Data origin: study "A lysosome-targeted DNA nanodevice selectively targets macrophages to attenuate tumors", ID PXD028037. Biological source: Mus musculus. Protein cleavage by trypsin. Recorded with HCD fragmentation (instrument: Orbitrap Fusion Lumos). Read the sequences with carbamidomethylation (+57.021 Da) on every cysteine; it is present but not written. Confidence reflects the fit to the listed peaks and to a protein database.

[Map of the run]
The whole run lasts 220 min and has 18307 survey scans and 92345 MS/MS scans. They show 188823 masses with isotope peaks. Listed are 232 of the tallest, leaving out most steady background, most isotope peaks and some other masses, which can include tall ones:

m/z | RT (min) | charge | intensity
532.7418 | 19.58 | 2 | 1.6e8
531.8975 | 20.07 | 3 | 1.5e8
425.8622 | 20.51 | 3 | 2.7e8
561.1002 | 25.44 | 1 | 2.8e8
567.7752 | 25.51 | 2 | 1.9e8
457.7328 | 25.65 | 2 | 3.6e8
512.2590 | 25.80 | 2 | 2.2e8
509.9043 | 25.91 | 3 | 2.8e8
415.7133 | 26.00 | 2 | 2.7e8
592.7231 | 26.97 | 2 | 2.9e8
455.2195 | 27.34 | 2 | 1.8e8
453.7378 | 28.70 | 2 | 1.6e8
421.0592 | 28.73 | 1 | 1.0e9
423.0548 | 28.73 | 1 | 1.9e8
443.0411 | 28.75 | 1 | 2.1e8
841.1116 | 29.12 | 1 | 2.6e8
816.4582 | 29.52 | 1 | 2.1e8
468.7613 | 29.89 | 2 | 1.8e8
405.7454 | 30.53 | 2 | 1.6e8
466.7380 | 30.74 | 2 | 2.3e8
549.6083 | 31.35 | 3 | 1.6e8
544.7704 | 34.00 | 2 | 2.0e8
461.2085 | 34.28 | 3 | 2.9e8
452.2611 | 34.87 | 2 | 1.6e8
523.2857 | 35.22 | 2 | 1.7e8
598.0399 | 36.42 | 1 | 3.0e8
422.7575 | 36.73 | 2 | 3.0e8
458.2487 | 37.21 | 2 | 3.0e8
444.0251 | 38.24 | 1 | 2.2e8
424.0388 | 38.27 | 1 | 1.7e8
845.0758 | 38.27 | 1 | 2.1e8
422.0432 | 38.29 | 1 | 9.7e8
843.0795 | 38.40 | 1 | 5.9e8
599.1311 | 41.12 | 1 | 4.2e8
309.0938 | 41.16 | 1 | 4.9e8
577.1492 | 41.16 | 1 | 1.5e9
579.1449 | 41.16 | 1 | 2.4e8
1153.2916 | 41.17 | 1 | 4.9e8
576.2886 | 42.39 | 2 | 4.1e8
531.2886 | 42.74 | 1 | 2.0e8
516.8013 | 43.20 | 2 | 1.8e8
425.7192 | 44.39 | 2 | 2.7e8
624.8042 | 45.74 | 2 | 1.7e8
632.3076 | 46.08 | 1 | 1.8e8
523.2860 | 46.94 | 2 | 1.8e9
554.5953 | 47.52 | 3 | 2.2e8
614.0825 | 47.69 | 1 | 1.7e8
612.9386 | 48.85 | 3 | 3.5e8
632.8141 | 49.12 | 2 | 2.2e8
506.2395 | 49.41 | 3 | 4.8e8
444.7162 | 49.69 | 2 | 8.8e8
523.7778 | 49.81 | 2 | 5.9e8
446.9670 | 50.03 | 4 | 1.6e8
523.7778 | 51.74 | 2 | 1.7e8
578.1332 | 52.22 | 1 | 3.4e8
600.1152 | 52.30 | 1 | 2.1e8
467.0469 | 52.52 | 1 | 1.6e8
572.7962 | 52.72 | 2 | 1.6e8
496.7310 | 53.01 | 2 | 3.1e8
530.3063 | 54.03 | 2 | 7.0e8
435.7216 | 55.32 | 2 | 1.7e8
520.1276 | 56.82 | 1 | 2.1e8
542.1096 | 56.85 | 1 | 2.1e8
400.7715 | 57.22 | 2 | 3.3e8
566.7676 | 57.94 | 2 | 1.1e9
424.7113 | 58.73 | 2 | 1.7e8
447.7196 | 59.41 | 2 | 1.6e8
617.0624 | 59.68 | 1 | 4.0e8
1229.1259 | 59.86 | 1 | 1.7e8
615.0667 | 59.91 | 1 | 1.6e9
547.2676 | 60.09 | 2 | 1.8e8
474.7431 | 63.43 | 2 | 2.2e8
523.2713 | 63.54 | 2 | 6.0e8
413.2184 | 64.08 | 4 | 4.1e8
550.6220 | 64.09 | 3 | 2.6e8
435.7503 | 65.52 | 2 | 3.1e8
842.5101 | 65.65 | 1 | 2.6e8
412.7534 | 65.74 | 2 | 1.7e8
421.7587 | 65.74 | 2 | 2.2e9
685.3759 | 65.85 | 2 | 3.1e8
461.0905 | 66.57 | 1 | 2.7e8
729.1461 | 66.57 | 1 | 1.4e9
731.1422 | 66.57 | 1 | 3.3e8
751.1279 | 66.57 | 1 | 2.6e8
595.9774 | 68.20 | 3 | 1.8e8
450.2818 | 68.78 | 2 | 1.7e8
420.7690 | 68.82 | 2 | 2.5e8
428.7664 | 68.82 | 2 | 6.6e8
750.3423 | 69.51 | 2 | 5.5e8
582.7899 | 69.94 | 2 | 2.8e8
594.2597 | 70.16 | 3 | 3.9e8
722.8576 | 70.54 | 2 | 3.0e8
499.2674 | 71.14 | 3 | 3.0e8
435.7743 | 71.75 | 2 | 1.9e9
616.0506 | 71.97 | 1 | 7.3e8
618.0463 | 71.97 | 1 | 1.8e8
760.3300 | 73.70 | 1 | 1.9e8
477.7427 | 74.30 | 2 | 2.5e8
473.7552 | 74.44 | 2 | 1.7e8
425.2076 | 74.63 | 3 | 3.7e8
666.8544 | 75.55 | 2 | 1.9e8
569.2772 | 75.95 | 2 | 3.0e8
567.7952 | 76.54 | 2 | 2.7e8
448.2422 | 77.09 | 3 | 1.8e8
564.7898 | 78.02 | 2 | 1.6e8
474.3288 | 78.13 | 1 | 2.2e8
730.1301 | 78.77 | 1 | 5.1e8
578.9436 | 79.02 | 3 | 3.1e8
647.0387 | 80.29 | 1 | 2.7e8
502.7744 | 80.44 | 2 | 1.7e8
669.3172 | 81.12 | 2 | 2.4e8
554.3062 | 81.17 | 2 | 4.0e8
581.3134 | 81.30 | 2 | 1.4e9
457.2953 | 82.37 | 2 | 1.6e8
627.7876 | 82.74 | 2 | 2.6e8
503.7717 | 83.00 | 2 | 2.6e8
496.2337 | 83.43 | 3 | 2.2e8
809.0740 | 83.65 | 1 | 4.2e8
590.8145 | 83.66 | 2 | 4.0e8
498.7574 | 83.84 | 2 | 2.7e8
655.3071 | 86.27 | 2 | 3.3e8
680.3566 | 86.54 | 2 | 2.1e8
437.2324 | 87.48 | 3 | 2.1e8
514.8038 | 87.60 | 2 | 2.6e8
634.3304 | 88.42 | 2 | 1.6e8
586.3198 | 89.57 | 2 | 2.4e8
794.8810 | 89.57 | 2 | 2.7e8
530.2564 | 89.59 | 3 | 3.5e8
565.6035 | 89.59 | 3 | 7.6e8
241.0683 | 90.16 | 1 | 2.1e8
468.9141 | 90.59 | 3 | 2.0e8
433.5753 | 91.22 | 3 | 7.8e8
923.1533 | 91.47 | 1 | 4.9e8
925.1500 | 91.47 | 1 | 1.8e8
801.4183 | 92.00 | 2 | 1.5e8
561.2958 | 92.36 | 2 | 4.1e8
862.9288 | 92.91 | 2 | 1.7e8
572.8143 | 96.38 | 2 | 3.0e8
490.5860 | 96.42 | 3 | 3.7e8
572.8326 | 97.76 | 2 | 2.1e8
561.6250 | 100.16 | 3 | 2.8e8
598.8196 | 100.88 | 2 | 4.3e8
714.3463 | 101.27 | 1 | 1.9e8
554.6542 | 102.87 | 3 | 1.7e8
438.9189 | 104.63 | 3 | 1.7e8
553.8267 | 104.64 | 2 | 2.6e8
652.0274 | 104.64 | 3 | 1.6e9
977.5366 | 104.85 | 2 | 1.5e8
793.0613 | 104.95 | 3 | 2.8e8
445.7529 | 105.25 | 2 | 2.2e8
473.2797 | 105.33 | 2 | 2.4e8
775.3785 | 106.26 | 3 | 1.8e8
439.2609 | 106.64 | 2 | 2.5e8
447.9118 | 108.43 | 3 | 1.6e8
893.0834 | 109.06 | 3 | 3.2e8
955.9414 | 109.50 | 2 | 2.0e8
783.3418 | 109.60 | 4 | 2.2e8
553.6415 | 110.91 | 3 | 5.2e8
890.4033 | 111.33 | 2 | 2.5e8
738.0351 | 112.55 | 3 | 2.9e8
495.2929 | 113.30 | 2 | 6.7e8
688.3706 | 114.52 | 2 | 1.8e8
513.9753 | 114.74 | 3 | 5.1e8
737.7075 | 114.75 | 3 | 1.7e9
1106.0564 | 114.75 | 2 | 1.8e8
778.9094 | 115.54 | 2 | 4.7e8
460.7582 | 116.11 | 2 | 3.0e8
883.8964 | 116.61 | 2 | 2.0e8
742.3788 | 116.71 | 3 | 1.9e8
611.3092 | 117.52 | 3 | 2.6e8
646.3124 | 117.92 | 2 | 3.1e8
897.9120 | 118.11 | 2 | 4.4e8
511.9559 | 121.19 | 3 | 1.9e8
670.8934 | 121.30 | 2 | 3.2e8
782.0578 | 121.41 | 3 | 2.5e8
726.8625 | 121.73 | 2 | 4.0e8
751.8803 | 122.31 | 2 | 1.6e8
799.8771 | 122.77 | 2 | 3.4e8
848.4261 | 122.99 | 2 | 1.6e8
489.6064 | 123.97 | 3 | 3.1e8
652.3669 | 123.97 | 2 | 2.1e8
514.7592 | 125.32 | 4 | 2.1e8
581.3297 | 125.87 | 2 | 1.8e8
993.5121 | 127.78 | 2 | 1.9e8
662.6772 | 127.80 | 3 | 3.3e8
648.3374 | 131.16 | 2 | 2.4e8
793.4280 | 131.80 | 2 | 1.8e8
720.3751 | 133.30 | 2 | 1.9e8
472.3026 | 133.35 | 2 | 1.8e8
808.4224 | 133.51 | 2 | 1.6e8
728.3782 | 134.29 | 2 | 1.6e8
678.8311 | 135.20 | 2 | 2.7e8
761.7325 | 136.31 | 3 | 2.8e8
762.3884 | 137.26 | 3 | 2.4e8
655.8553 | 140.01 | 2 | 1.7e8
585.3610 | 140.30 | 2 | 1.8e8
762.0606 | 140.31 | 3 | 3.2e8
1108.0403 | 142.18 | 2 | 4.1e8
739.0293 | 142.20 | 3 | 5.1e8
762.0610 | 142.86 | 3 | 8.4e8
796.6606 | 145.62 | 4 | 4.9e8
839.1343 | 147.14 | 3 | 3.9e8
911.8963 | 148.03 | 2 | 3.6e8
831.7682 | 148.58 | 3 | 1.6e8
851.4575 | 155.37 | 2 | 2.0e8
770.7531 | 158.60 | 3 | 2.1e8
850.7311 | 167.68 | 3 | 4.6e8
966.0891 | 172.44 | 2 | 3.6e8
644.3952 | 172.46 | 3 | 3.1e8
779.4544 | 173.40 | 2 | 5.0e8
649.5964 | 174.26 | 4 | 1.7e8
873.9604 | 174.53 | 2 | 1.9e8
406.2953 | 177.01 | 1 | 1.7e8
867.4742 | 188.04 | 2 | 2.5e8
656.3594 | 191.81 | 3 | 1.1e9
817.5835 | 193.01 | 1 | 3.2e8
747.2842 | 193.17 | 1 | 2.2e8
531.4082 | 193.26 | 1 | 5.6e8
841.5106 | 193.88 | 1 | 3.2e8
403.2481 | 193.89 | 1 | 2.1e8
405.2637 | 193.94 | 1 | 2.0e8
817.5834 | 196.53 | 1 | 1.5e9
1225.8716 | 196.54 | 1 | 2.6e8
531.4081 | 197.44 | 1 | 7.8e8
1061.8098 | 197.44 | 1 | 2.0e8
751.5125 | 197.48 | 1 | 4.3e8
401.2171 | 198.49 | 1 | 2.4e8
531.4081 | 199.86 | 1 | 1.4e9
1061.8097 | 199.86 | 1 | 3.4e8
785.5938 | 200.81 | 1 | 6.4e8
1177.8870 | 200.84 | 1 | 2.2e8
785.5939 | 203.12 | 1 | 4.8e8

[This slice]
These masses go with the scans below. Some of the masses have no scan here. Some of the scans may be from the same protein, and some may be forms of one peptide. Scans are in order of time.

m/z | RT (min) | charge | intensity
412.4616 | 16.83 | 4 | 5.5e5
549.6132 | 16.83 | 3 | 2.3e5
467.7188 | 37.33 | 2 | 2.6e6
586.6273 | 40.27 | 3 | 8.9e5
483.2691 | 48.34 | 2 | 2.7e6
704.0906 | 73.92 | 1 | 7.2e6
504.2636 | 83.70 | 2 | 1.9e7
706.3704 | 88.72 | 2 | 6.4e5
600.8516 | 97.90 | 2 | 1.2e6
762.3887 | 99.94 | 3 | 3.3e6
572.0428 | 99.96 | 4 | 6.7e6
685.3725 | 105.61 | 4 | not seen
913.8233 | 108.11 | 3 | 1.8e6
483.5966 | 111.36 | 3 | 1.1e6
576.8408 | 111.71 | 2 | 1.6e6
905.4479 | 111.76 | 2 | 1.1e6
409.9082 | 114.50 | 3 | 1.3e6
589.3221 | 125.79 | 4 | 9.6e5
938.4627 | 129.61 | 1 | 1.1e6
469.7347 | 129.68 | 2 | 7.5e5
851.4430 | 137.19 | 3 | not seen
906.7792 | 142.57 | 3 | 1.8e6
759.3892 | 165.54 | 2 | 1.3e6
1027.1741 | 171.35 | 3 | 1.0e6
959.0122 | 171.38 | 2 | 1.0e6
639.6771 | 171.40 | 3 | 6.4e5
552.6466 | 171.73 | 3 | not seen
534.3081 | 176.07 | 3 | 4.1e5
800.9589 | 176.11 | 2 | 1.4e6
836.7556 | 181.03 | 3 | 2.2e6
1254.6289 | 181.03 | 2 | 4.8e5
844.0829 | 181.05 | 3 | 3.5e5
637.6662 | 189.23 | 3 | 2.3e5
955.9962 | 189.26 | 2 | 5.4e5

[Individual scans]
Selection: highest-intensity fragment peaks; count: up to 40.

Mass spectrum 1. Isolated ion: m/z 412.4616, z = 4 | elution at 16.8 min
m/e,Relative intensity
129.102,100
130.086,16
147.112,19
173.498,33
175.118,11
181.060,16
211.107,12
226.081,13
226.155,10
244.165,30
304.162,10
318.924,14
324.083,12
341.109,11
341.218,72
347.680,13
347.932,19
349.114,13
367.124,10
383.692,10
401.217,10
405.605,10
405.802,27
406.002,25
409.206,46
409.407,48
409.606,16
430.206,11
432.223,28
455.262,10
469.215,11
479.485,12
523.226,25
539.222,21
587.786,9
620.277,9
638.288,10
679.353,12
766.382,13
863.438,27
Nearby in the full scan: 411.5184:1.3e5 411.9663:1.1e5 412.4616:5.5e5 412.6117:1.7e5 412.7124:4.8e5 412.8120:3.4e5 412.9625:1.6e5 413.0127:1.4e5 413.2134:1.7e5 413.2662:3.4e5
Peak labels:
147.11,y1 +K
244.17,y2 +P
341.22,y3 +P
455.26,y4 +N
679.35,y6 +SH
766.38,y7 +S
383.69,y7++
863.44,y8 +P
432.22,y8++
129.10,y1-H2O
130.09,y1-NH3
226.16,y2-H2O
226.08,b2-NH3
341.11,b3-NH3
539.22,b5-H2O
638.29,b6-H2O
587.79,b11-H2O++
523.23,internal PSSHN
620.28,internal PSSHNP
Match: QNDAQVKPSSHNPPK (prob. 0.99)

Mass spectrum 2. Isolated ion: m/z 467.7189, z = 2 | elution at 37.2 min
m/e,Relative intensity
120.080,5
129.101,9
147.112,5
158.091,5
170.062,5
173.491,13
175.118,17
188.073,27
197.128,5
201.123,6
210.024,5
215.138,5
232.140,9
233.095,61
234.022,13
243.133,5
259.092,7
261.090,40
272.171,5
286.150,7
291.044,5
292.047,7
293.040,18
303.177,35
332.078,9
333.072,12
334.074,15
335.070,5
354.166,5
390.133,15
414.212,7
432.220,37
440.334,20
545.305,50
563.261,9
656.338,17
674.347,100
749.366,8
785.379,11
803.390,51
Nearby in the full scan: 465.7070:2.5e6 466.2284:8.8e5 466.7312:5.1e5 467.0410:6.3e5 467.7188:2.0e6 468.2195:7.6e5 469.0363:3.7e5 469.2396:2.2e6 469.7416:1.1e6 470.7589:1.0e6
Peak labels:
175.12,y1 +R
232.14,y2 +G
303.18,y3 +A
432.22,y4 +E
545.31,y5 +L
674.35,y6 +E
803.39,y7 +E
261.09,b2 +ME
390.13,b3 +E
158.09,y1-NH3
286.15,y3-NH3
414.21,y4-H2O
656.34,y6-H2O
785.38,y7-H2O
233.10,a2
215.14,internal EL-CO
243.13,internal EL
259.09,internal EE
Match: MEELEAGR (prob. 0.99)

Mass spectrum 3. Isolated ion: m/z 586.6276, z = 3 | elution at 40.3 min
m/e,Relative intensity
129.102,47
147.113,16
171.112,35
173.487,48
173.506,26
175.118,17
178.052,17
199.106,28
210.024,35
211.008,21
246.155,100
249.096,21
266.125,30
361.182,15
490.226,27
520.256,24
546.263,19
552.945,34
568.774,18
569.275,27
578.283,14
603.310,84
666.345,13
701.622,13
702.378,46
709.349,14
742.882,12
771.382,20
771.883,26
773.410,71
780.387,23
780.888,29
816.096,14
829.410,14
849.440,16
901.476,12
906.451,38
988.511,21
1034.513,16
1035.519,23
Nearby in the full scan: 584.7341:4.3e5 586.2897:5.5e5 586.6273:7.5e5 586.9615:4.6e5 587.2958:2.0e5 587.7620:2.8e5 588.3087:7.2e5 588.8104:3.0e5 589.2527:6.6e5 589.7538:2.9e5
Peak labels:
175.12,y1 +R
246.16,y2 +A
361.18,y3 +D
490.23,y4 +E
603.31,y5 +I
702.38,y6 +V
773.41,y7 +A
901.48,y8 +Q
988.51,y9 +S
780.39,y14++
552.95,y15+++ +P
199.11,b2 +TP
578.28,b11++
771.38,y14-H2O++
771.88,y14-NH3++
569.28,b11-H2O++
171.11,a2
780.89,y14++ isotope
Match: TPEEGKQSQAVIEDAR (prob. 0.99)

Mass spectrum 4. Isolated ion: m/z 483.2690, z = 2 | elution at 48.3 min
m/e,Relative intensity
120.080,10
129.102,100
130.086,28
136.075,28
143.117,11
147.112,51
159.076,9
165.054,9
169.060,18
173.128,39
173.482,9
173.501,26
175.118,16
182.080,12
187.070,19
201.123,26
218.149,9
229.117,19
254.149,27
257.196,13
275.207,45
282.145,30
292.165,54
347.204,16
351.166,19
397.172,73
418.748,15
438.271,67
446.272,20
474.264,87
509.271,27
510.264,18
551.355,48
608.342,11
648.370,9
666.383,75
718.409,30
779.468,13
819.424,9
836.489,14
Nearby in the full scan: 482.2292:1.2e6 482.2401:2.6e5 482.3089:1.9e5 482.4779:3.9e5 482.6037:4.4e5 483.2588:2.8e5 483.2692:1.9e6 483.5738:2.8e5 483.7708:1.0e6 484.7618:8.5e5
Peak labels:
147.11,y1 +K
275.21,y2 +K
438.27,y3 +Y
551.36,y4 +I
666.38,y5 +D
779.47,y6 +L
836.49,y7 +G
418.75,y7++
187.07,b2 +EG
819.42,b7
129.10,y1-H2O
130.09,y1-NH3
257.20,y2-H2O
648.37,y5-H2O
169.06,b2-H2O
282.15,b3-H2O
397.17,b4-H2O
159.08,a2
474.26,parent-H2O++
201.12,internal LD-CO
229.12,internal LD
292.17,internal YK
136.08,imm(Y)
Match: EGLDIYKK (prob. 0.99)

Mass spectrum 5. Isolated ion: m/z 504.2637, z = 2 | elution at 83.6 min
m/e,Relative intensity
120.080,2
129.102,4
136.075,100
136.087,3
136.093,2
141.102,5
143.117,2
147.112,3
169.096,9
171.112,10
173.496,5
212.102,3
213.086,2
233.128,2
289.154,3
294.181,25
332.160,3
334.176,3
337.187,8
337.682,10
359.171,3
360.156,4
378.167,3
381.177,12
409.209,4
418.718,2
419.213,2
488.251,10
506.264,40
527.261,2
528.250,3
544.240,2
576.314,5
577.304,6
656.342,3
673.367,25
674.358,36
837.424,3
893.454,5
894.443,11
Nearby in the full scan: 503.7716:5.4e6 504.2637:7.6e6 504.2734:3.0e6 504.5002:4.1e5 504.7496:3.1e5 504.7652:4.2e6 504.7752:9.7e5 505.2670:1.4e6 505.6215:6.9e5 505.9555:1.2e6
Peak labels:
147.11,y1 +K
294.18,y2 +F
409.21,y3 +N(deam)
506.26,y4 +P
577.30,y5 +A
289.15,y5++
674.36,y6 +P
337.68,y6++
837.42,y7 +Y
419.21,y7++
894.44,y8 +G
171.11,b2 +IG
334.18,b3 +Y
129.10,y1-H2O
488.25,y4-H2O
143.12,a2
141.10,internal PA-CO
169.10,internal PA
213.09,internal PN(deam)
332.16,internal YPA
360.16,internal PN(deam)F
381.18,internal PAPN(deam)
528.25,internal PAPN(deam)F
120.08,imm(F)
136.08,imm(Y)
Match: IGYPAPN(deam)FK (prob. 0.99)

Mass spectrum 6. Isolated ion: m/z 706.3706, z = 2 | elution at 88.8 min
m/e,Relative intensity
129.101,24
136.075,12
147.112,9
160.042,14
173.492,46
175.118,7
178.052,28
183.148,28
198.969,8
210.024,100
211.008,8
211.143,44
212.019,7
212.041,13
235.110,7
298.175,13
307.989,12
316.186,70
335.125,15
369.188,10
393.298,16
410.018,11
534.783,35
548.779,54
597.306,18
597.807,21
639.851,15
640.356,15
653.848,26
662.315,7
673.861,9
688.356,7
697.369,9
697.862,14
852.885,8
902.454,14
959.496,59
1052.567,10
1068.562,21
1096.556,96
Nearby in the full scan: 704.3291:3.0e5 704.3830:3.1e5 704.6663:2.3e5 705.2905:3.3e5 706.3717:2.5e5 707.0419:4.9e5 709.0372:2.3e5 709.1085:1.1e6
Peak labels:
316.19,y3 +PLS
369.19,b3 +RPD
959.50,b9
1096.56,b10 +H
548.78,b10++
597.31,b11++ +P
653.85,b12++ +L
298.18,y3-H2O
1068.56,a10
697.37,parent-H2O++
697.86,parent-NH3++
183.15,internal PL-CO
211.14,internal PL
136.08,imm(Y)
597.81,b11++ isotope
Match: RPDLYGSLGHPLS (prob. 0.90)

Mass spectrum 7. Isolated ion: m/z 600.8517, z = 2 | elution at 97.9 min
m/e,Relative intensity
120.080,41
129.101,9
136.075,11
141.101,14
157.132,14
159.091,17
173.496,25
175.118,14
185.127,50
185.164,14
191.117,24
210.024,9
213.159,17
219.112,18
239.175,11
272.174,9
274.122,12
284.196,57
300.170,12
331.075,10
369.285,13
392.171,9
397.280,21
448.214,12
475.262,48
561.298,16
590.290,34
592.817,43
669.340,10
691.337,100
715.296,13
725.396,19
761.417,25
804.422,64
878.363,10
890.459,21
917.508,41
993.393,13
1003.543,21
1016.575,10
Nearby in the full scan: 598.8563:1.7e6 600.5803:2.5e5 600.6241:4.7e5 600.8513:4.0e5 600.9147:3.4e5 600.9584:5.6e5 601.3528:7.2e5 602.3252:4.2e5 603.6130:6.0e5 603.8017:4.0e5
Peak labels:
175.12,y1 +R
475.26,y4 +SNV
590.29,y5 +N(deam)
691.34,y6 +T
804.42,y7 +I
917.51,y8 +L
1016.58,y9 +V
185.13,b2 +LA
284.20,b3 +V
397.28,b4 +L
157.13,a2
369.29,a4
185.16,internal VL-CO
213.16,internal VL
Match: LAVLITN(deam)SNVR (prob. 0.98)

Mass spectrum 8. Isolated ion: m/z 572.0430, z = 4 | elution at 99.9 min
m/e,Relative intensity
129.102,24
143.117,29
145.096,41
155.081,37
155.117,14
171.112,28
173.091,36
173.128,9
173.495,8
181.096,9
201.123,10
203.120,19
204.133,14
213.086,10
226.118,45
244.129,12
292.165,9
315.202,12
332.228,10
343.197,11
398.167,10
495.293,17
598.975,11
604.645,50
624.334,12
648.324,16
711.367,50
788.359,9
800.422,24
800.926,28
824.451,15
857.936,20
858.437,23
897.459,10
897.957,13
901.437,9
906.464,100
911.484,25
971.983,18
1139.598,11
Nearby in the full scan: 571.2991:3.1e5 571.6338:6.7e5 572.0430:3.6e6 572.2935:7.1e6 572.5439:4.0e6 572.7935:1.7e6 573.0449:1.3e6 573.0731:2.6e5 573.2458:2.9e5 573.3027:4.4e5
Peak labels:
204.13,y2 +GK
332.23,y3 +K
495.29,y4 +Y
624.33,y5 +E
711.37,y6 +S
824.45,y7 +L
911.48,y8 +S
1139.60,y10 +DI
800.42,y14++
857.94,y15++ +D
906.46,y16++ +P
604.65,y16+++
971.98,y17++ +M
648.32,y17+++
173.09,b2 +AT
244.13,b3 +A
343.20,b4 +V
129.10,y1-H2O
315.20,y3-NH3
897.46,y16-H2O++
897.96,y16-NH3++
155.08,b2-H2O
226.12,b3-H2O
145.10,a2
143.12,internal AV-CO
171.11,internal AV
173.13,internal IS-CO
201.12,internal IS
213.09,internal PD
292.17,internal YK
398.17,internal PDGQ
800.93,y14++ isotope
858.44,y15++ isotope
Match: ATAVMPDGQFKDISLSEYKGK (prob. 0.99)

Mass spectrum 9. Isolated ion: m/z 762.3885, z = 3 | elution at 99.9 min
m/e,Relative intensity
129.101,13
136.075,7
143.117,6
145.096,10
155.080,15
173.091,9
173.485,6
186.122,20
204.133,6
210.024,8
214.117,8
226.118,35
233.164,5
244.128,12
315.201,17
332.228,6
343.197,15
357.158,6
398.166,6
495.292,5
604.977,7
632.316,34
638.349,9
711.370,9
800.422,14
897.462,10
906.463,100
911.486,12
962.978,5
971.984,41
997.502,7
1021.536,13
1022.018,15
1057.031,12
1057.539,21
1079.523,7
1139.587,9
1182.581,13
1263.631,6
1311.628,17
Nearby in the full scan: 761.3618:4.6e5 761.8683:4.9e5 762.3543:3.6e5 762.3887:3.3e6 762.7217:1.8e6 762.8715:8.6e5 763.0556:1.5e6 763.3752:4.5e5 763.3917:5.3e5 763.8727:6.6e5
Same neutral mass as scan 8, in a different charge state and at about the same time. Shared peaks include that scan's y3, y4, y6, y8, y10, y14++, y16++ and y17++.
Peak labels:
204.13,y2 +GK
332.23,y3 +K
495.29,y4 +Y
711.37,y6 +SE
911.49,y8 +SL
1139.59,y10 +DI
800.42,y14++
906.46,y16++ +PD
971.98,y17++ +M
1057.03,y19++ +AV
173.09,b2 +AT
244.13,b3 +A
343.20,b4 +V
129.10,y1-H2O
186.12,y2-H2O
315.20,y3-NH3
897.46,y16-H2O++
962.98,y17-H2O++
155.08,b2-H2O
226.12,b3-H2O
145.10,a2
398.17,internal PDGQ
136.08,imm(Y)
1057.54,y19++ isotope
Match: ATAVMPDGQFKDISLSEYKGK (prob. 0.99)
Likely co-fragmented peptide: NVEGQDMLYQSLK (2+), giving b2 214.12, y5 638.35, y8 997.50, y10 1182.58, y11 1311.63

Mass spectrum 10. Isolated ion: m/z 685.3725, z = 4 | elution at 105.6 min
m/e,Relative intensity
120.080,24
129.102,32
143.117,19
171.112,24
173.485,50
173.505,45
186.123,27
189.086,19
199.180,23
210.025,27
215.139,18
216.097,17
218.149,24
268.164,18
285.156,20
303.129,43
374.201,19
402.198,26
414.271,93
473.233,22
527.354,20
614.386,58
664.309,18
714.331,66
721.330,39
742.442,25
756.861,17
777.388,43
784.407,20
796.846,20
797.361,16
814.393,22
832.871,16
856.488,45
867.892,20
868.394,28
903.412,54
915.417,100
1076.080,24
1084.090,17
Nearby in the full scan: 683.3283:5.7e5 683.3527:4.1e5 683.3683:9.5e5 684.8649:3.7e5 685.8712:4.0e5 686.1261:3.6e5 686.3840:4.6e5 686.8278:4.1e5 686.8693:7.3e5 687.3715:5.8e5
Peak labels:
218.15,y2 +AK
414.27,y4 +PV
527.35,y5 +L
614.39,y6 +S
742.44,y7 +Q
856.49,y8 +N
1084.09,y22++
189.09,b2 +ST
303.13,b3 +N
402.20,b4 +V
473.23,b5 +A
129.10,y1-H2O
374.20,a4
268.16,internal PVA
285.16,internal NVA
Match: STNVAVDSGGGLLKPTVASQNQSLPVAK (prob. 0.90)

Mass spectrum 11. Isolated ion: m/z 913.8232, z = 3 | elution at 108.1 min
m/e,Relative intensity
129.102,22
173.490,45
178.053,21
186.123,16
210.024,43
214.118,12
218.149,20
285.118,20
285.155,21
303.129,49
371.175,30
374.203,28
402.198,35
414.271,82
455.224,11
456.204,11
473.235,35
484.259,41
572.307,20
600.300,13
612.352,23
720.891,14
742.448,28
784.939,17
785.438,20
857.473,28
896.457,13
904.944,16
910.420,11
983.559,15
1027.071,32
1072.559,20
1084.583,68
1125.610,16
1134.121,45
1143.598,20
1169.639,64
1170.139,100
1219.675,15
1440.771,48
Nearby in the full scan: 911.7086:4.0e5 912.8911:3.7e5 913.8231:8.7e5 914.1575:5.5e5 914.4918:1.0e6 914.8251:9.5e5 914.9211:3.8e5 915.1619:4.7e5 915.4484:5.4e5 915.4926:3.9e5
Against scan 10, this peptide measures about 0.99 Da heavier. The peaks in common include that scan's b3, b4, b5, y2, y4 and y7. Moved by the same mass, divided by the ion's charge: that scan's y8 to 857.47, y22++ to 1084.58.
Peak labels:
218.15,y2 +AK
414.27,y4 +PV
742.45,y7 +QSL
857.47,y8 +N(deam)
1072.56,y10 +SQ
1143.60,y11 +A
1440.77,y14 +PTV
720.89,y14++
784.94,y15++ +K
983.56,y20++
1027.07,y21++ +S
1084.58,y22++ +D
1134.12,y23++ +V
1169.64,y24++ +A
303.13,b3 +STN
402.20,b4 +V
473.24,b5 +A
572.31,b6 +V
129.10,y1-H2O
484.26,y9-H2O++
1125.61,y11-H2O
285.12,b3-H2O
455.22,b5-H2O
456.20,b5-NH3
374.20,a4
186.12,internal NV-CO
214.12,internal NV
285.16,internal NVA
785.44,y15++ isotope
1170.14,y24++ isotope
Match: STNVAVDSGGGLLKPTVASQN(deam)QSLPVAK (prob. 0.98)

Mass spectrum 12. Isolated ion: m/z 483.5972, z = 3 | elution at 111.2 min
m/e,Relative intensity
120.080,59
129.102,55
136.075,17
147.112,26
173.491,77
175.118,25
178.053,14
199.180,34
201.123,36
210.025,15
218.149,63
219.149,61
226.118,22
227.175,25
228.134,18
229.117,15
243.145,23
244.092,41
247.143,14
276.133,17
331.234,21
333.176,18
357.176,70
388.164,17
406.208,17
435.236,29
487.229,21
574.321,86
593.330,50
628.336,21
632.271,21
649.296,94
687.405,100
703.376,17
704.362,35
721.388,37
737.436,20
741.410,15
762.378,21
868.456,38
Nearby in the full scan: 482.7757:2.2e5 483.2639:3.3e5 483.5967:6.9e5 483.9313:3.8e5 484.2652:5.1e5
Peak labels:
147.11,y1 +K
218.15,y2 +A
331.23,y3 +I
574.32,y5 +NE
687.41,y6 +L
243.15,b2 +NK
406.21,b3 +Y
649.30,b5 +QD
762.38,b6 +I
129.10,y1-H2O
201.12,y2-NH3
226.12,b2-NH3
632.27,b5-NH3
357.18,internal QDI
136.08,imm(Y)
Match: NKYQDILNEIAK (prob. 0.99)

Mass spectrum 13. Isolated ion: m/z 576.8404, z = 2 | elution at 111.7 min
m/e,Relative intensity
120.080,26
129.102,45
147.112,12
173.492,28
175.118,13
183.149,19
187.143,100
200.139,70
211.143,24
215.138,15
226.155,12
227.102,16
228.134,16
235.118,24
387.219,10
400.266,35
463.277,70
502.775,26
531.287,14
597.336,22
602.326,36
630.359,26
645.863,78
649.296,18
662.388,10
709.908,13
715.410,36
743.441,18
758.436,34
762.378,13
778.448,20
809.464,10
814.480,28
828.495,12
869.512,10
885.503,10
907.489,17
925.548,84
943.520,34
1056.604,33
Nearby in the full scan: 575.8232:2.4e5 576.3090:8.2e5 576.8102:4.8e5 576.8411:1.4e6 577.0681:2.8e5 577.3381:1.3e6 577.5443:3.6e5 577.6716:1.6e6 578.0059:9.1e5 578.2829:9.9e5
Peak labels:
175.12,y1 +R
400.27,y3 +PK
602.33,y5 +SD
715.41,y6 +I
828.50,y7 +L
925.55,y8 +P
463.28,y8++
228.13,b2 +NI
200.14,a2
Match: NIPLISDPKR (prob. 0.99)

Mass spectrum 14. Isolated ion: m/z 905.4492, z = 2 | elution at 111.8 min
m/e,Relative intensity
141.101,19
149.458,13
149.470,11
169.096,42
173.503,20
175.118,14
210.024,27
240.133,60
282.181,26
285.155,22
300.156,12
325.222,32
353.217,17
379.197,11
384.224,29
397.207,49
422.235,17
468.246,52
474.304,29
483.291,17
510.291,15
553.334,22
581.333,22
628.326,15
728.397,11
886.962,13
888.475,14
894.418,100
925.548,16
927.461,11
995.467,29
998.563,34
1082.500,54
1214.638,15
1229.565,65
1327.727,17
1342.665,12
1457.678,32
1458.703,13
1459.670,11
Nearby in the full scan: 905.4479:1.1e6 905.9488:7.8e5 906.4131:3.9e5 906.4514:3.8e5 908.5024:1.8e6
Peak labels:
894.42,y9
995.47,y10 +T
1082.50,y11 +S
1229.57,y12 +F
1342.67,y13 +I
1457.68,y14 +D
169.10,b2 +AP
240.13,b3 +A
353.22,b4 +I
468.25,b5 +D
581.33,b6 +I
728.40,b7 +F
141.10,a2
325.22,a4
553.33,a6
282.18,internal PAI
300.16,internal AID
397.21,internal PAID
510.29,internal PAIDI
Match: APAIDIFSTPSSSNSTSK (prob. 0.90)

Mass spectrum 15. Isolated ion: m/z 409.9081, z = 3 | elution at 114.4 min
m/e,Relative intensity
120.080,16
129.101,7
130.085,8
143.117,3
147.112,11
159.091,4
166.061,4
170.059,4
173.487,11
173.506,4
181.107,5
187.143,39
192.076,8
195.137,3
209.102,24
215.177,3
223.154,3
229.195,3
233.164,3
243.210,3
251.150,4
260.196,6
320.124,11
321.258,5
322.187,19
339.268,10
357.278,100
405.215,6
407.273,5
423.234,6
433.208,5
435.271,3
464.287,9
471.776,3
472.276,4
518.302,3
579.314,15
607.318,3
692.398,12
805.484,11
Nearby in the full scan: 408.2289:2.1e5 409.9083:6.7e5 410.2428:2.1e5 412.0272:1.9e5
Peak labels:
147.11,y1 +K
260.20,y2 +I
407.27,y3 +F
464.29,y4 +G
579.31,y5 +N(deam)
692.40,y6 +I
805.48,y7 +L
471.78,y8++ +H
423.23,b4
129.10,y1-H2O
130.09,y1-NH3
518.30,b5-H2O
187.14,a2
320.12,internal N(deam)GF
322.19,internal LAH
433.21,internal IN(deam)GF
435.27,internal LAHL
120.08,imm(F)
Match: TLAHLIN(deam)GFIK (prob. 0.99)

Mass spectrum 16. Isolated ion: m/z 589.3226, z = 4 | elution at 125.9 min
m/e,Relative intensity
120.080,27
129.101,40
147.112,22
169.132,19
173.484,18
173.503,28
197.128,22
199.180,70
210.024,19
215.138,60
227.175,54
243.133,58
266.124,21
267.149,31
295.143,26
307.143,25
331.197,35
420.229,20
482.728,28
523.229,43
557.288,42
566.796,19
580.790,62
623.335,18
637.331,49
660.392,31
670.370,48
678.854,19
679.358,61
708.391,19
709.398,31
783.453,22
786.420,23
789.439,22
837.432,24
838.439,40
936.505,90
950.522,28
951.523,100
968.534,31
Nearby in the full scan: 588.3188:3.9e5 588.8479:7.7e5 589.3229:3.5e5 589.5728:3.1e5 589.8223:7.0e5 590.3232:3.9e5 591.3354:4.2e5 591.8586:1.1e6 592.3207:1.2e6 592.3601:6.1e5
Peak labels:
147.11,y1 +K
307.14,y2 +C
420.23,y3 +I
557.29,y4 +H
670.37,y5 +L
783.45,y6 +L
968.53,y8 +NA
266.12,b2 +HQ
523.23,b4 +QE
482.73,b8++
580.79,b10++ +PV
637.33,b11++ +I
786.42,b14++ +LNA
129.10,y1-H2O
951.52,y8-NH3
Match: HQQEPTKDPVILNALLHICK (prob. 0.99)
Likely co-fragmented peptide: LLLETYLPSK (2+), giving b2 227.18, y3 331.20, y6 708.39, y7 837.43, y8 950.52

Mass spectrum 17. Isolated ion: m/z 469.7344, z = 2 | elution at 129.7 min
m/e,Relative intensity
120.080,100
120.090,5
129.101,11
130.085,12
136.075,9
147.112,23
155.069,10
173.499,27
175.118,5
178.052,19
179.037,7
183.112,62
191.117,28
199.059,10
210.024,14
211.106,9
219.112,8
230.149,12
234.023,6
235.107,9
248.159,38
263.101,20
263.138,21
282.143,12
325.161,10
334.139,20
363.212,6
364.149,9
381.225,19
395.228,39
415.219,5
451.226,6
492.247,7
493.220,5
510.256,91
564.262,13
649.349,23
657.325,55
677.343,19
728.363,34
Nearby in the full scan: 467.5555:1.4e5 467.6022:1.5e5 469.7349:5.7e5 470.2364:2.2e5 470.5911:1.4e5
Peak labels:
147.11,y1 +K
248.16,y2 +T
395.23,y3 +F
510.26,y4 +D
657.33,y5 +F
728.36,y6 +A
211.11,b2 +(pyro)-QV
282.14,b3 +A
129.10,y1-H2O
130.09,y1-NH3
230.15,y2-H2O
492.25,y4-H2O
493.22,y4-NH3
183.11,a2
191.12,internal AF-CO
219.11,internal AF
235.11,internal FD-CO
263.10,internal FD
334.14,internal AFD
364.15,internal DFT
120.08,imm(F)
Match: (pyro)-QVAFDFTK (prob. 0.99)

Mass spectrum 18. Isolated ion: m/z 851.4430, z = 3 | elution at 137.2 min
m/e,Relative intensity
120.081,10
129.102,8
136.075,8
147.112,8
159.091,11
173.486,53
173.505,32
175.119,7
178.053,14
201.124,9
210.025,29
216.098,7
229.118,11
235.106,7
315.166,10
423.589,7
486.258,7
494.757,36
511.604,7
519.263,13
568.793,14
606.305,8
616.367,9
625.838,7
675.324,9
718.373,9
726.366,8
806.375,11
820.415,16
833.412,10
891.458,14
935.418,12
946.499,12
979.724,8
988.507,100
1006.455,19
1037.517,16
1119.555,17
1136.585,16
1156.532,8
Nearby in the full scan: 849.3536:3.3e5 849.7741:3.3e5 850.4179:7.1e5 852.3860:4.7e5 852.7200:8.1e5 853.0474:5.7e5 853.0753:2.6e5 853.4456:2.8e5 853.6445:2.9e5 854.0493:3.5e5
Peak labels:
175.12,y1 +R
820.42,y7
891.46,y8 +A
988.51,y9 +P
494.76,y9++
216.10,b2 +NT
315.17,b3 +V
1037.52,b9
519.26,b9++
1136.59,b10 +V
568.79,b10++
726.37,b13++ +LSD
1119.56,b10-NH3
201.12,internal TV
229.12,internal DI
Match: NTVLCQHLAVLSDIPASEQLTSR (prob. 0.90)

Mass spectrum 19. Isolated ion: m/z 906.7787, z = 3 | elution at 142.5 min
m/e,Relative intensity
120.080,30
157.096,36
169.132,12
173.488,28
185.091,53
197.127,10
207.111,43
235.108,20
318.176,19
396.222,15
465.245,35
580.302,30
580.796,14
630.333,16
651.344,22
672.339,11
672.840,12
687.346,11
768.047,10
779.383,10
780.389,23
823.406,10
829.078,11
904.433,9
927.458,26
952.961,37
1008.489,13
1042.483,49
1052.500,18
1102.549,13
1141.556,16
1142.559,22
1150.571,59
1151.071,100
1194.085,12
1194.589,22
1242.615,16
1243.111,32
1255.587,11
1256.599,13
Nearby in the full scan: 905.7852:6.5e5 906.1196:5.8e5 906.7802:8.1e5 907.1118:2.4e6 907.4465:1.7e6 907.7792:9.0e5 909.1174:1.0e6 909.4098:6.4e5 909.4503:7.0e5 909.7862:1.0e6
Peak labels:
318.18,y3 +GNK
465.25,y4 +F
651.34,y6 +SV
780.39,y7 +E
927.46,y8 +F
1042.48,y9 +D
1141.56,y10 +V
1255.59,y11 +N
904.43,y17++
952.96,y18++ +P
1052.50,y20++ +AQ
1150.57,y22++ +PV
1194.09,y23++ +S
1242.62,y24++ +P
235.11,b2 +FS
1008.49,y19-NH3++
207.11,a2
157.10,internal SP-CO
169.13,internal PV-CO
185.09,internal SP
197.13,internal PV
396.22,internal PVAQ
630.33,internal PVAQPH
120.08,imm(F)
1142.56,y10 isotope
1151.07,y22++ isotope
1194.59,y23++ isotope
1243.11,y24++ isotope
1256.60,y11 isotope
Match: FSPSPVAQPHSSAGLNVDFESVFGNK (prob. 0.99)

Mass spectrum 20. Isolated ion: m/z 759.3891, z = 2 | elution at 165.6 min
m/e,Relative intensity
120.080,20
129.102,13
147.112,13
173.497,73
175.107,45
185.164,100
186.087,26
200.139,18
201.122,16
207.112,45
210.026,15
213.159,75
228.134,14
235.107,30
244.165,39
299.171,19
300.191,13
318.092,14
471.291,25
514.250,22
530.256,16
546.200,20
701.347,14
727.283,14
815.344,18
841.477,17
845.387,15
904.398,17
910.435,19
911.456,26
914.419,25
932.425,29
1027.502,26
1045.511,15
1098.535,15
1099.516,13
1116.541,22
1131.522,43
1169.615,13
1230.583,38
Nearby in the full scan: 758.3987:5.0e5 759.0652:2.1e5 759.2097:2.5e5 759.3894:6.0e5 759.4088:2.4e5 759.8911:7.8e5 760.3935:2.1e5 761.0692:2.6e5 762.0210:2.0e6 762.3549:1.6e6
Peak labels:
175.11,y2 +VG
213.16,b2 +LV
300.19,b3 +S
845.39,b8
932.43,b9 +S
1045.51,b10 +L
1116.54,b11 +A
1230.58,b12 +N
1098.54,b11-H2O
185.16,a2
299.17,internal LAN
318.09,internal SDD
Match: LVSDDLDSSLANLVG (prob. 0.99)

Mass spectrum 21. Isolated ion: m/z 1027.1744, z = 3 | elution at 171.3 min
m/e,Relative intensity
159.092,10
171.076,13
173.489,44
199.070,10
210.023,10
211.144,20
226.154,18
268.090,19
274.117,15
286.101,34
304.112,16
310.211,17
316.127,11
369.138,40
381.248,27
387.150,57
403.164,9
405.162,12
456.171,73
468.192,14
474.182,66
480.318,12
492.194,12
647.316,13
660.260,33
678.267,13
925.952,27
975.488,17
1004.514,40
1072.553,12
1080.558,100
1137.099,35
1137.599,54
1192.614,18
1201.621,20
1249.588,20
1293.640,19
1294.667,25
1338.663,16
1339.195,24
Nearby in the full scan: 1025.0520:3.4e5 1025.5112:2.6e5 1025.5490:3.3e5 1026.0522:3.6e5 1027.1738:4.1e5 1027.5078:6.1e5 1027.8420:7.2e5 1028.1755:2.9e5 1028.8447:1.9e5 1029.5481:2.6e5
Peak labels:
1004.51,y8
1192.61,y10 +ST
1293.64,y11 +T
647.32,y11++
925.95,y16++
975.49,y17++ +V
1080.56,y19++ +PL
1137.10,y20++ +L
1201.62,y21++ +E
1294.67,y22++ +W
304.11,b3 +(ac)-SSS
405.16,b4 +T
492.19,b5 +S
678.27,b6 +W
199.07,b2-H2O
286.10,b3-H2O
387.15,b4-H2O
474.18,b5-H2O
660.26,b6-H2O
211.14,internal LP
274.12,internal SW
310.21,internal PLV
316.13,internal WE
381.25,internal PLVA
403.16,internal SWE
480.32,internal PLVAV
159.09,imm(W)
1137.60,y20++ isotope
Match: (ac)-SSSTSWELPLVAVCQVTSTPNKQENFK (prob. 0.90)

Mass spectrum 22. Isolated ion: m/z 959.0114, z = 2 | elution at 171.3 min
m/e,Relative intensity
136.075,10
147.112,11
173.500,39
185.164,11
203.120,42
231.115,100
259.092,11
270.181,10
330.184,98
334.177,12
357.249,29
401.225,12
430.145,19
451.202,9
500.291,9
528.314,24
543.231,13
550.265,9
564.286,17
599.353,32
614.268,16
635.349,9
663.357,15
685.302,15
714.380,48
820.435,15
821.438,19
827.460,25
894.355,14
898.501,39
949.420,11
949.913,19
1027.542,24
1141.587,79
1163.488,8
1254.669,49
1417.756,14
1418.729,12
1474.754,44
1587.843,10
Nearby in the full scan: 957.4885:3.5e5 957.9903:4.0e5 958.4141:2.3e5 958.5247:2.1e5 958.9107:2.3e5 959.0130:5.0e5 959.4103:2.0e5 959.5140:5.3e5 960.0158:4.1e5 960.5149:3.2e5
Peak labels:
147.11,y1 +K
357.25,y3 +PL
528.31,y5 +GN
599.35,y6 +A
714.38,y7 +D
827.46,y8 +I
898.50,y9 +A
1027.54,y10 +E
1141.59,y11 +N
1254.67,y12 +I
1474.75,y14 +GY
1587.84,y15 +L
231.12,b2 +MV
330.18,b3 +V
500.29,b5 +LG
663.36,b6 +Y
203.12,a2
270.18,internal VLG
334.18,internal LGY
136.08,imm(Y)
Match: MVVLGYINEAIDAGNPLK (prob. 0.99)

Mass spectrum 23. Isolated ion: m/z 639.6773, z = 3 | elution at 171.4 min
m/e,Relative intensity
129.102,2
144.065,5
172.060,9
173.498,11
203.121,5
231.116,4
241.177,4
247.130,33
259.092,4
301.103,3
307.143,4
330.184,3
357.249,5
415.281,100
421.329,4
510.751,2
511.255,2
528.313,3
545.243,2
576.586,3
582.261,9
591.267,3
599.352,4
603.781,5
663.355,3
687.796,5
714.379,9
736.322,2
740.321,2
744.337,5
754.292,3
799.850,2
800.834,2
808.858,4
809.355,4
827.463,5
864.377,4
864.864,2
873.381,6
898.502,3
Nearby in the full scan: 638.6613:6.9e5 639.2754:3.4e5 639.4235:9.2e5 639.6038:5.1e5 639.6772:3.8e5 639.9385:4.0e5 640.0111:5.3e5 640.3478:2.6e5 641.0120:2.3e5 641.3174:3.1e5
The same neutral mass as scan 22, at another charge and at about the same time. Shared peaks include scan 22's b3, b6, y3, y5, y6, y7, y8 and y9.
Peak labels:
357.25,y3 +PLK
528.31,y5 +GN
599.35,y6 +A
714.38,y7 +D
827.46,y8 +I
898.50,y9 +A
231.12,b2 +MV
330.18,b3 +V
663.36,b6 +LGY
129.10,y1-H2O
203.12,a2
Match: MVVLGYINEAIDAGNPLK (prob. 0.90)

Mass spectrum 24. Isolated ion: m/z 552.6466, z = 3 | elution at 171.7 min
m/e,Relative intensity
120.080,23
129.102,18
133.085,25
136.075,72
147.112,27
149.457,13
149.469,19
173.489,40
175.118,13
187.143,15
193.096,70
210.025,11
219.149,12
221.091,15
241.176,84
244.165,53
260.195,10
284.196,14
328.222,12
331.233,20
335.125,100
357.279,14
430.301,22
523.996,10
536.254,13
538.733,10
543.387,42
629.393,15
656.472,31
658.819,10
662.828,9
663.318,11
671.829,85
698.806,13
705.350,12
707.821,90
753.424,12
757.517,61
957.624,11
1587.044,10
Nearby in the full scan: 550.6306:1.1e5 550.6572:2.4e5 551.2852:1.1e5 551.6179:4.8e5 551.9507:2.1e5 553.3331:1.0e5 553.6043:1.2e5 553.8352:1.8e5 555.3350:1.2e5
Peak labels:
147.11,y1 +K
260.20,y2 +L
331.23,y3 +A
430.30,y4 +V
543.39,y5 +L
656.47,y6 +L
757.52,y7 +T
957.62,y9 +TV
221.09,b2 +GY
129.10,y1-H2O
193.10,a2
284.20,internal LVA
328.22,internal TLL
136.08,imm(Y)
Match: GYYSVETVTLLVALK (prob. 0.99)

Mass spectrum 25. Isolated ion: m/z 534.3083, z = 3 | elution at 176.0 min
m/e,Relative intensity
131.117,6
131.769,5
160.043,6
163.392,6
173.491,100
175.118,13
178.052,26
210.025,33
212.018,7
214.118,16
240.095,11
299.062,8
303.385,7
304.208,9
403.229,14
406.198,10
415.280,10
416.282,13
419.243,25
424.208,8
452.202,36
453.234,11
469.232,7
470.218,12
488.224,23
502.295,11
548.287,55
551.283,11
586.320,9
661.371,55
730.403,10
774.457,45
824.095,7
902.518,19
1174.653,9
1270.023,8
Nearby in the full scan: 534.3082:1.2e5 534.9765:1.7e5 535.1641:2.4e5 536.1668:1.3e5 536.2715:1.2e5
Peak labels:
175.12,y1 +R
419.24,y3 +IM
548.29,y4 +E
661.37,y5 +L
774.46,y6 +L
902.52,y7 +Q
214.12,b2 +VN
586.32,b6
Match: VNLTGTIQLLEIMR (prob. 0.99)

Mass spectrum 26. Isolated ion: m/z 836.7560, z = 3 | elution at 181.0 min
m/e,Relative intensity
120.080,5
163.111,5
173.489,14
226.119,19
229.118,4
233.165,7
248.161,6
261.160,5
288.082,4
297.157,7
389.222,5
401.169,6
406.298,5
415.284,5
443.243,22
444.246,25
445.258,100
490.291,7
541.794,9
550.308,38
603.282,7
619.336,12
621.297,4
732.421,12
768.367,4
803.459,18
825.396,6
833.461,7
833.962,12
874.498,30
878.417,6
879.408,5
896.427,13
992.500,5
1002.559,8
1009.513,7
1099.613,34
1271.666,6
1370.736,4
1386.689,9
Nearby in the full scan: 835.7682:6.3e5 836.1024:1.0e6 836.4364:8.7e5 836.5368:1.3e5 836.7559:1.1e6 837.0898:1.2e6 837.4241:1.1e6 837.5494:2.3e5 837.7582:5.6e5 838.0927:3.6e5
Peak labels:
248.16,y2 +TK
490.29,y4 +EL
619.34,y5 +E
732.42,y6 +L
803.46,y7 +A
874.50,y8 +A
1002.56,y9 +Q
1099.61,y10 +P
550.31,y10++
1271.67,y12 +GD
1386.69,y13 +D
261.16,b2 +LF
389.22,b3 +Q
825.40,b7
896.43,b8 +A
1009.51,b9 +L
541.79,y10-NH3++
878.42,b8-H2O
879.41,b8-NH3
233.17,a2
226.12,internal PQ
229.12,internal ID
297.16,internal PQA
401.17,internal IDGD
120.08,imm(F)
Match: LFQSFSDALIDGDPQAALEELTK (prob. 0.99)

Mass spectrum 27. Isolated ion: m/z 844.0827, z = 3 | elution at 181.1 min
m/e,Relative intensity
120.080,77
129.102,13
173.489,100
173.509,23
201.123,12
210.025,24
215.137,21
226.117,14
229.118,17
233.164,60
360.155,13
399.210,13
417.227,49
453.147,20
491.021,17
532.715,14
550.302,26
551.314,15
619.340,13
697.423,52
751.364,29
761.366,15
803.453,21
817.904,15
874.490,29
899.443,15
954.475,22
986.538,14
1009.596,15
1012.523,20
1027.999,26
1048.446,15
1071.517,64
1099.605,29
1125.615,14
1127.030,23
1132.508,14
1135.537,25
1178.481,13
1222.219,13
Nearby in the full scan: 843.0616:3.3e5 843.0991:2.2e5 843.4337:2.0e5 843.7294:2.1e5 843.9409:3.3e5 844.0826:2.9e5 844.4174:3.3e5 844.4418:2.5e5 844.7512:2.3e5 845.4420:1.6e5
Peak labels:
619.34,y5
803.45,y7 +AL
874.49,y8 +A
1099.61,y10 +PQ
550.30,y10++
761.37,y14++
817.90,y15++ +L
954.48,y18++ +SDA
1028.00,y19++ +F
1071.52,y20++ +S
1135.54,y21++ +Q
129.10,y1-H2O
1127.03,y21-NH3++
233.16,a2
215.14,internal LT
226.12,internal PQ
120.08,imm(F)
Match: LFQSFSDALIDGDPQAALEELTK with a sodium ion in place of a proton (+21.982 Da) (unlocalised) (prob. 0.40); or none of these (prob. 0.60)

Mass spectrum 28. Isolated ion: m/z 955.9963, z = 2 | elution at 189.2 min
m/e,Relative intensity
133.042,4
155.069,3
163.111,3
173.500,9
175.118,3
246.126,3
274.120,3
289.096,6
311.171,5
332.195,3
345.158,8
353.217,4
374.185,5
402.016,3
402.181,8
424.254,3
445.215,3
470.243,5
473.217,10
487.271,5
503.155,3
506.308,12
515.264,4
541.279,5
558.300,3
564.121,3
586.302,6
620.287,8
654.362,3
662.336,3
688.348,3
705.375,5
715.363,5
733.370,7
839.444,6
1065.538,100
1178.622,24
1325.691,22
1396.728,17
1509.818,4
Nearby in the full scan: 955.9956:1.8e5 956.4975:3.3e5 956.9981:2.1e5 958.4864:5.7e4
Peak labels:
175.12,y1 +R
506.31,y4 +FIA
839.44,y7 +AFD
1065.54,y9 +PE
1178.62,y10 +L
1325.69,y11 +F
1396.73,y12 +A
1509.82,y13 +L
402.18,b4
515.26,b5 +L
586.30,b6 +A
733.37,b7 +F
715.36,b7-H2O
374.19,a4
487.27,a5
705.38,a7
246.13,internal CL-CO
274.12,internal CL
289.10,internal GAC
332.20,internal LAF
345.16,internal ACL
133.04,imm(C(cam))
Match: LGACLAFLPEAFDFIAR (prob. 0.99)

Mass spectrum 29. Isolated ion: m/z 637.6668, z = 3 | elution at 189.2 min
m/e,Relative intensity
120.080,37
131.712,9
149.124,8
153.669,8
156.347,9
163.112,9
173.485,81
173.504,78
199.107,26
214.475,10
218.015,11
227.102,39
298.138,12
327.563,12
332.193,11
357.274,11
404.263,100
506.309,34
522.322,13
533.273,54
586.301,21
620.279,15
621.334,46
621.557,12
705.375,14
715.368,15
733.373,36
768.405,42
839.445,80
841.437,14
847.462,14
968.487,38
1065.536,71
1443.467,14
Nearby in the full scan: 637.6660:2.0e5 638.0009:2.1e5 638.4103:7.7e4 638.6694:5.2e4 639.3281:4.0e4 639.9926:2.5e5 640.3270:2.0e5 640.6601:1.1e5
Same neutral mass as scan 28, in a different charge state and at about the same time. Shared peaks include scan 28's b6, b7, y4, y7 and y9.
Peak labels:
506.31,y4
621.33,y5 +D
768.41,y6 +F
839.45,y7 +A
968.49,y8 +E
1065.54,y9 +P
533.27,y9++
586.30,b6
733.37,b7 +F
715.37,b7-H2O
705.38,a7
199.11,internal PE-CO
227.10,internal PE
298.14,internal PEA
120.08,imm(F)
Match: LGACLAFLPEAFDFIAR (prob. 0.99)

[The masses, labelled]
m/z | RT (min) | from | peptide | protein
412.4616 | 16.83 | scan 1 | QNDAQVKPSSHNPPK | Uhrf2
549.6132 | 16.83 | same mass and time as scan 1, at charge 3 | QNDAQVKPSSHNPPK | Uhrf2
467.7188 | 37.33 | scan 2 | MEELEAGR | Galk1
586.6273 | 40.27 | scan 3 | TPEEGKQSQAVIEDAR | Iqgap2
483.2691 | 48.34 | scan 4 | EGLDIYKK | Picalm
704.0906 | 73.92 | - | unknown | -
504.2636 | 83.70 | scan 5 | IGYPAPN(deam)FK | Prdx1
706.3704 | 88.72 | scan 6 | RPDLYGSLGHPLS | Nit1
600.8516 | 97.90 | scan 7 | LAVLITN(deam)SNVR | Galk1
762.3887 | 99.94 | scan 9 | ATAVMPDGQFKDISLSEYKGK | Prdx1
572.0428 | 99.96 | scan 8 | ATAVMPDGQFKDISLSEYKGK | Prdx1
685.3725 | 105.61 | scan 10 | STNVAVDSGGGLLKPTVASQNQSLPVAK | a variant or close relative of Picalm
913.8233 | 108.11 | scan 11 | STNVAVDSGGGLLKPTVASQN(deam)QSLPVAK | a variant or close relative of Picalm
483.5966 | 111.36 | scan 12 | NKYQDILNEIAK | Iqgap2
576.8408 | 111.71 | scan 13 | NIPLISDPKR | Prdx1
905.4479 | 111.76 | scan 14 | APAIDIFSTPSSSNSTSK | Picalm
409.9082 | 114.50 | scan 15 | TLAHLIN(deam)GFIK | Vps35l
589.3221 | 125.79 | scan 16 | HQQEPTKDPVILNALLHICK | Vps35l
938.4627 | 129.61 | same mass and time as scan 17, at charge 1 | (pyro)-QVAFDFTK | Picalm
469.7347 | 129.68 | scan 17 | (pyro)-QVAFDFTK | Picalm
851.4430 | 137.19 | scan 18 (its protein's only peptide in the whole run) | NTVLCQHLAVLSDIPASEQLTSR | Haus3 (rests on one peptide)
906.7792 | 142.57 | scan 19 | FSPSPVAQPHSSAGLNVDFESVFGNK | Picalm
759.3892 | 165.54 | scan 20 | LVSDDLDSSLANLVG | Picalm
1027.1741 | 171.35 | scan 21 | (ac)-SSSTSWELPLVAVCQVTSTPNKQENFK | Nit1
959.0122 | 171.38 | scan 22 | MVVLGYINEAIDAGNPLK | Iqgap2
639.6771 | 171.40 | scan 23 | MVVLGYINEAIDAGNPLK | Iqgap2
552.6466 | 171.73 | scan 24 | GYYSVETVTLLVALK | Ppp2ca (or a close relative)
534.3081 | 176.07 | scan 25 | VNLTGTIQLLEIMR | Gale
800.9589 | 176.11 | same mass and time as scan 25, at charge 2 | VNLTGTIQLLEIMR | Gale
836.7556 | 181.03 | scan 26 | LFQSFSDALIDGDPQAALEELTK | Sugt1
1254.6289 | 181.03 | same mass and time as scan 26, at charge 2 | LFQSFSDALIDGDPQAALEELTK | Sugt1
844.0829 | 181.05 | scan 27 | LFQSFSDALIDGDPQAALEELTK plus a sodium ion in place of a proton (+21.982 Da), site not determined (only a guess) | Sugt1, if the peptide is right
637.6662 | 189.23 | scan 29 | LGACLAFLPEAFDFIAR | Nit1
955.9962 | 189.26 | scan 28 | LGACLAFLPEAFDFIAR | Nit1

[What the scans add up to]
- Scans 2 and 7: 2 peptides of Galactokinase (Galk1, Q9R0N0). These scans cover residues 218-228 and 260-267 of its 392 residues.
- Scans 3, 12, 22 and 23: 3 peptides of Ras GTPase-activating-like protein IQGAP2 (Iqgap2, Q3UQ44). These scans cover residues 454-471, 1349-1364 and 1391-1402 of its 1575 residues.
- Scans 4, 10, 11, 14, 17, 19 and 20: 6 peptides of Phosphatidylinositol-binding clathrin assembly protein (Picalm, Q7M6Y3) or of its close relatives.
- Scans 5, 8, 9 and 13: 3 peptides of Peroxiredoxin-1 (Prdx1, P35700). These scans cover residues 8-37 and 101-110 of its 199 residues.
- Scans 6, 21, 28 and 29: 3 peptides of Deaminated glutathione amidase (Nit1, Q8VDK1). These scans cover residues 35-61, 73-89 and 311-323 of its 323 residues.
- Scans 15 and 16: 2 peptides of VPS35 endosomal protein-sorting factor-like (Vps35l, Q8BWQ6). These scans cover residues 596-615 and 632-642 of its 963 residues.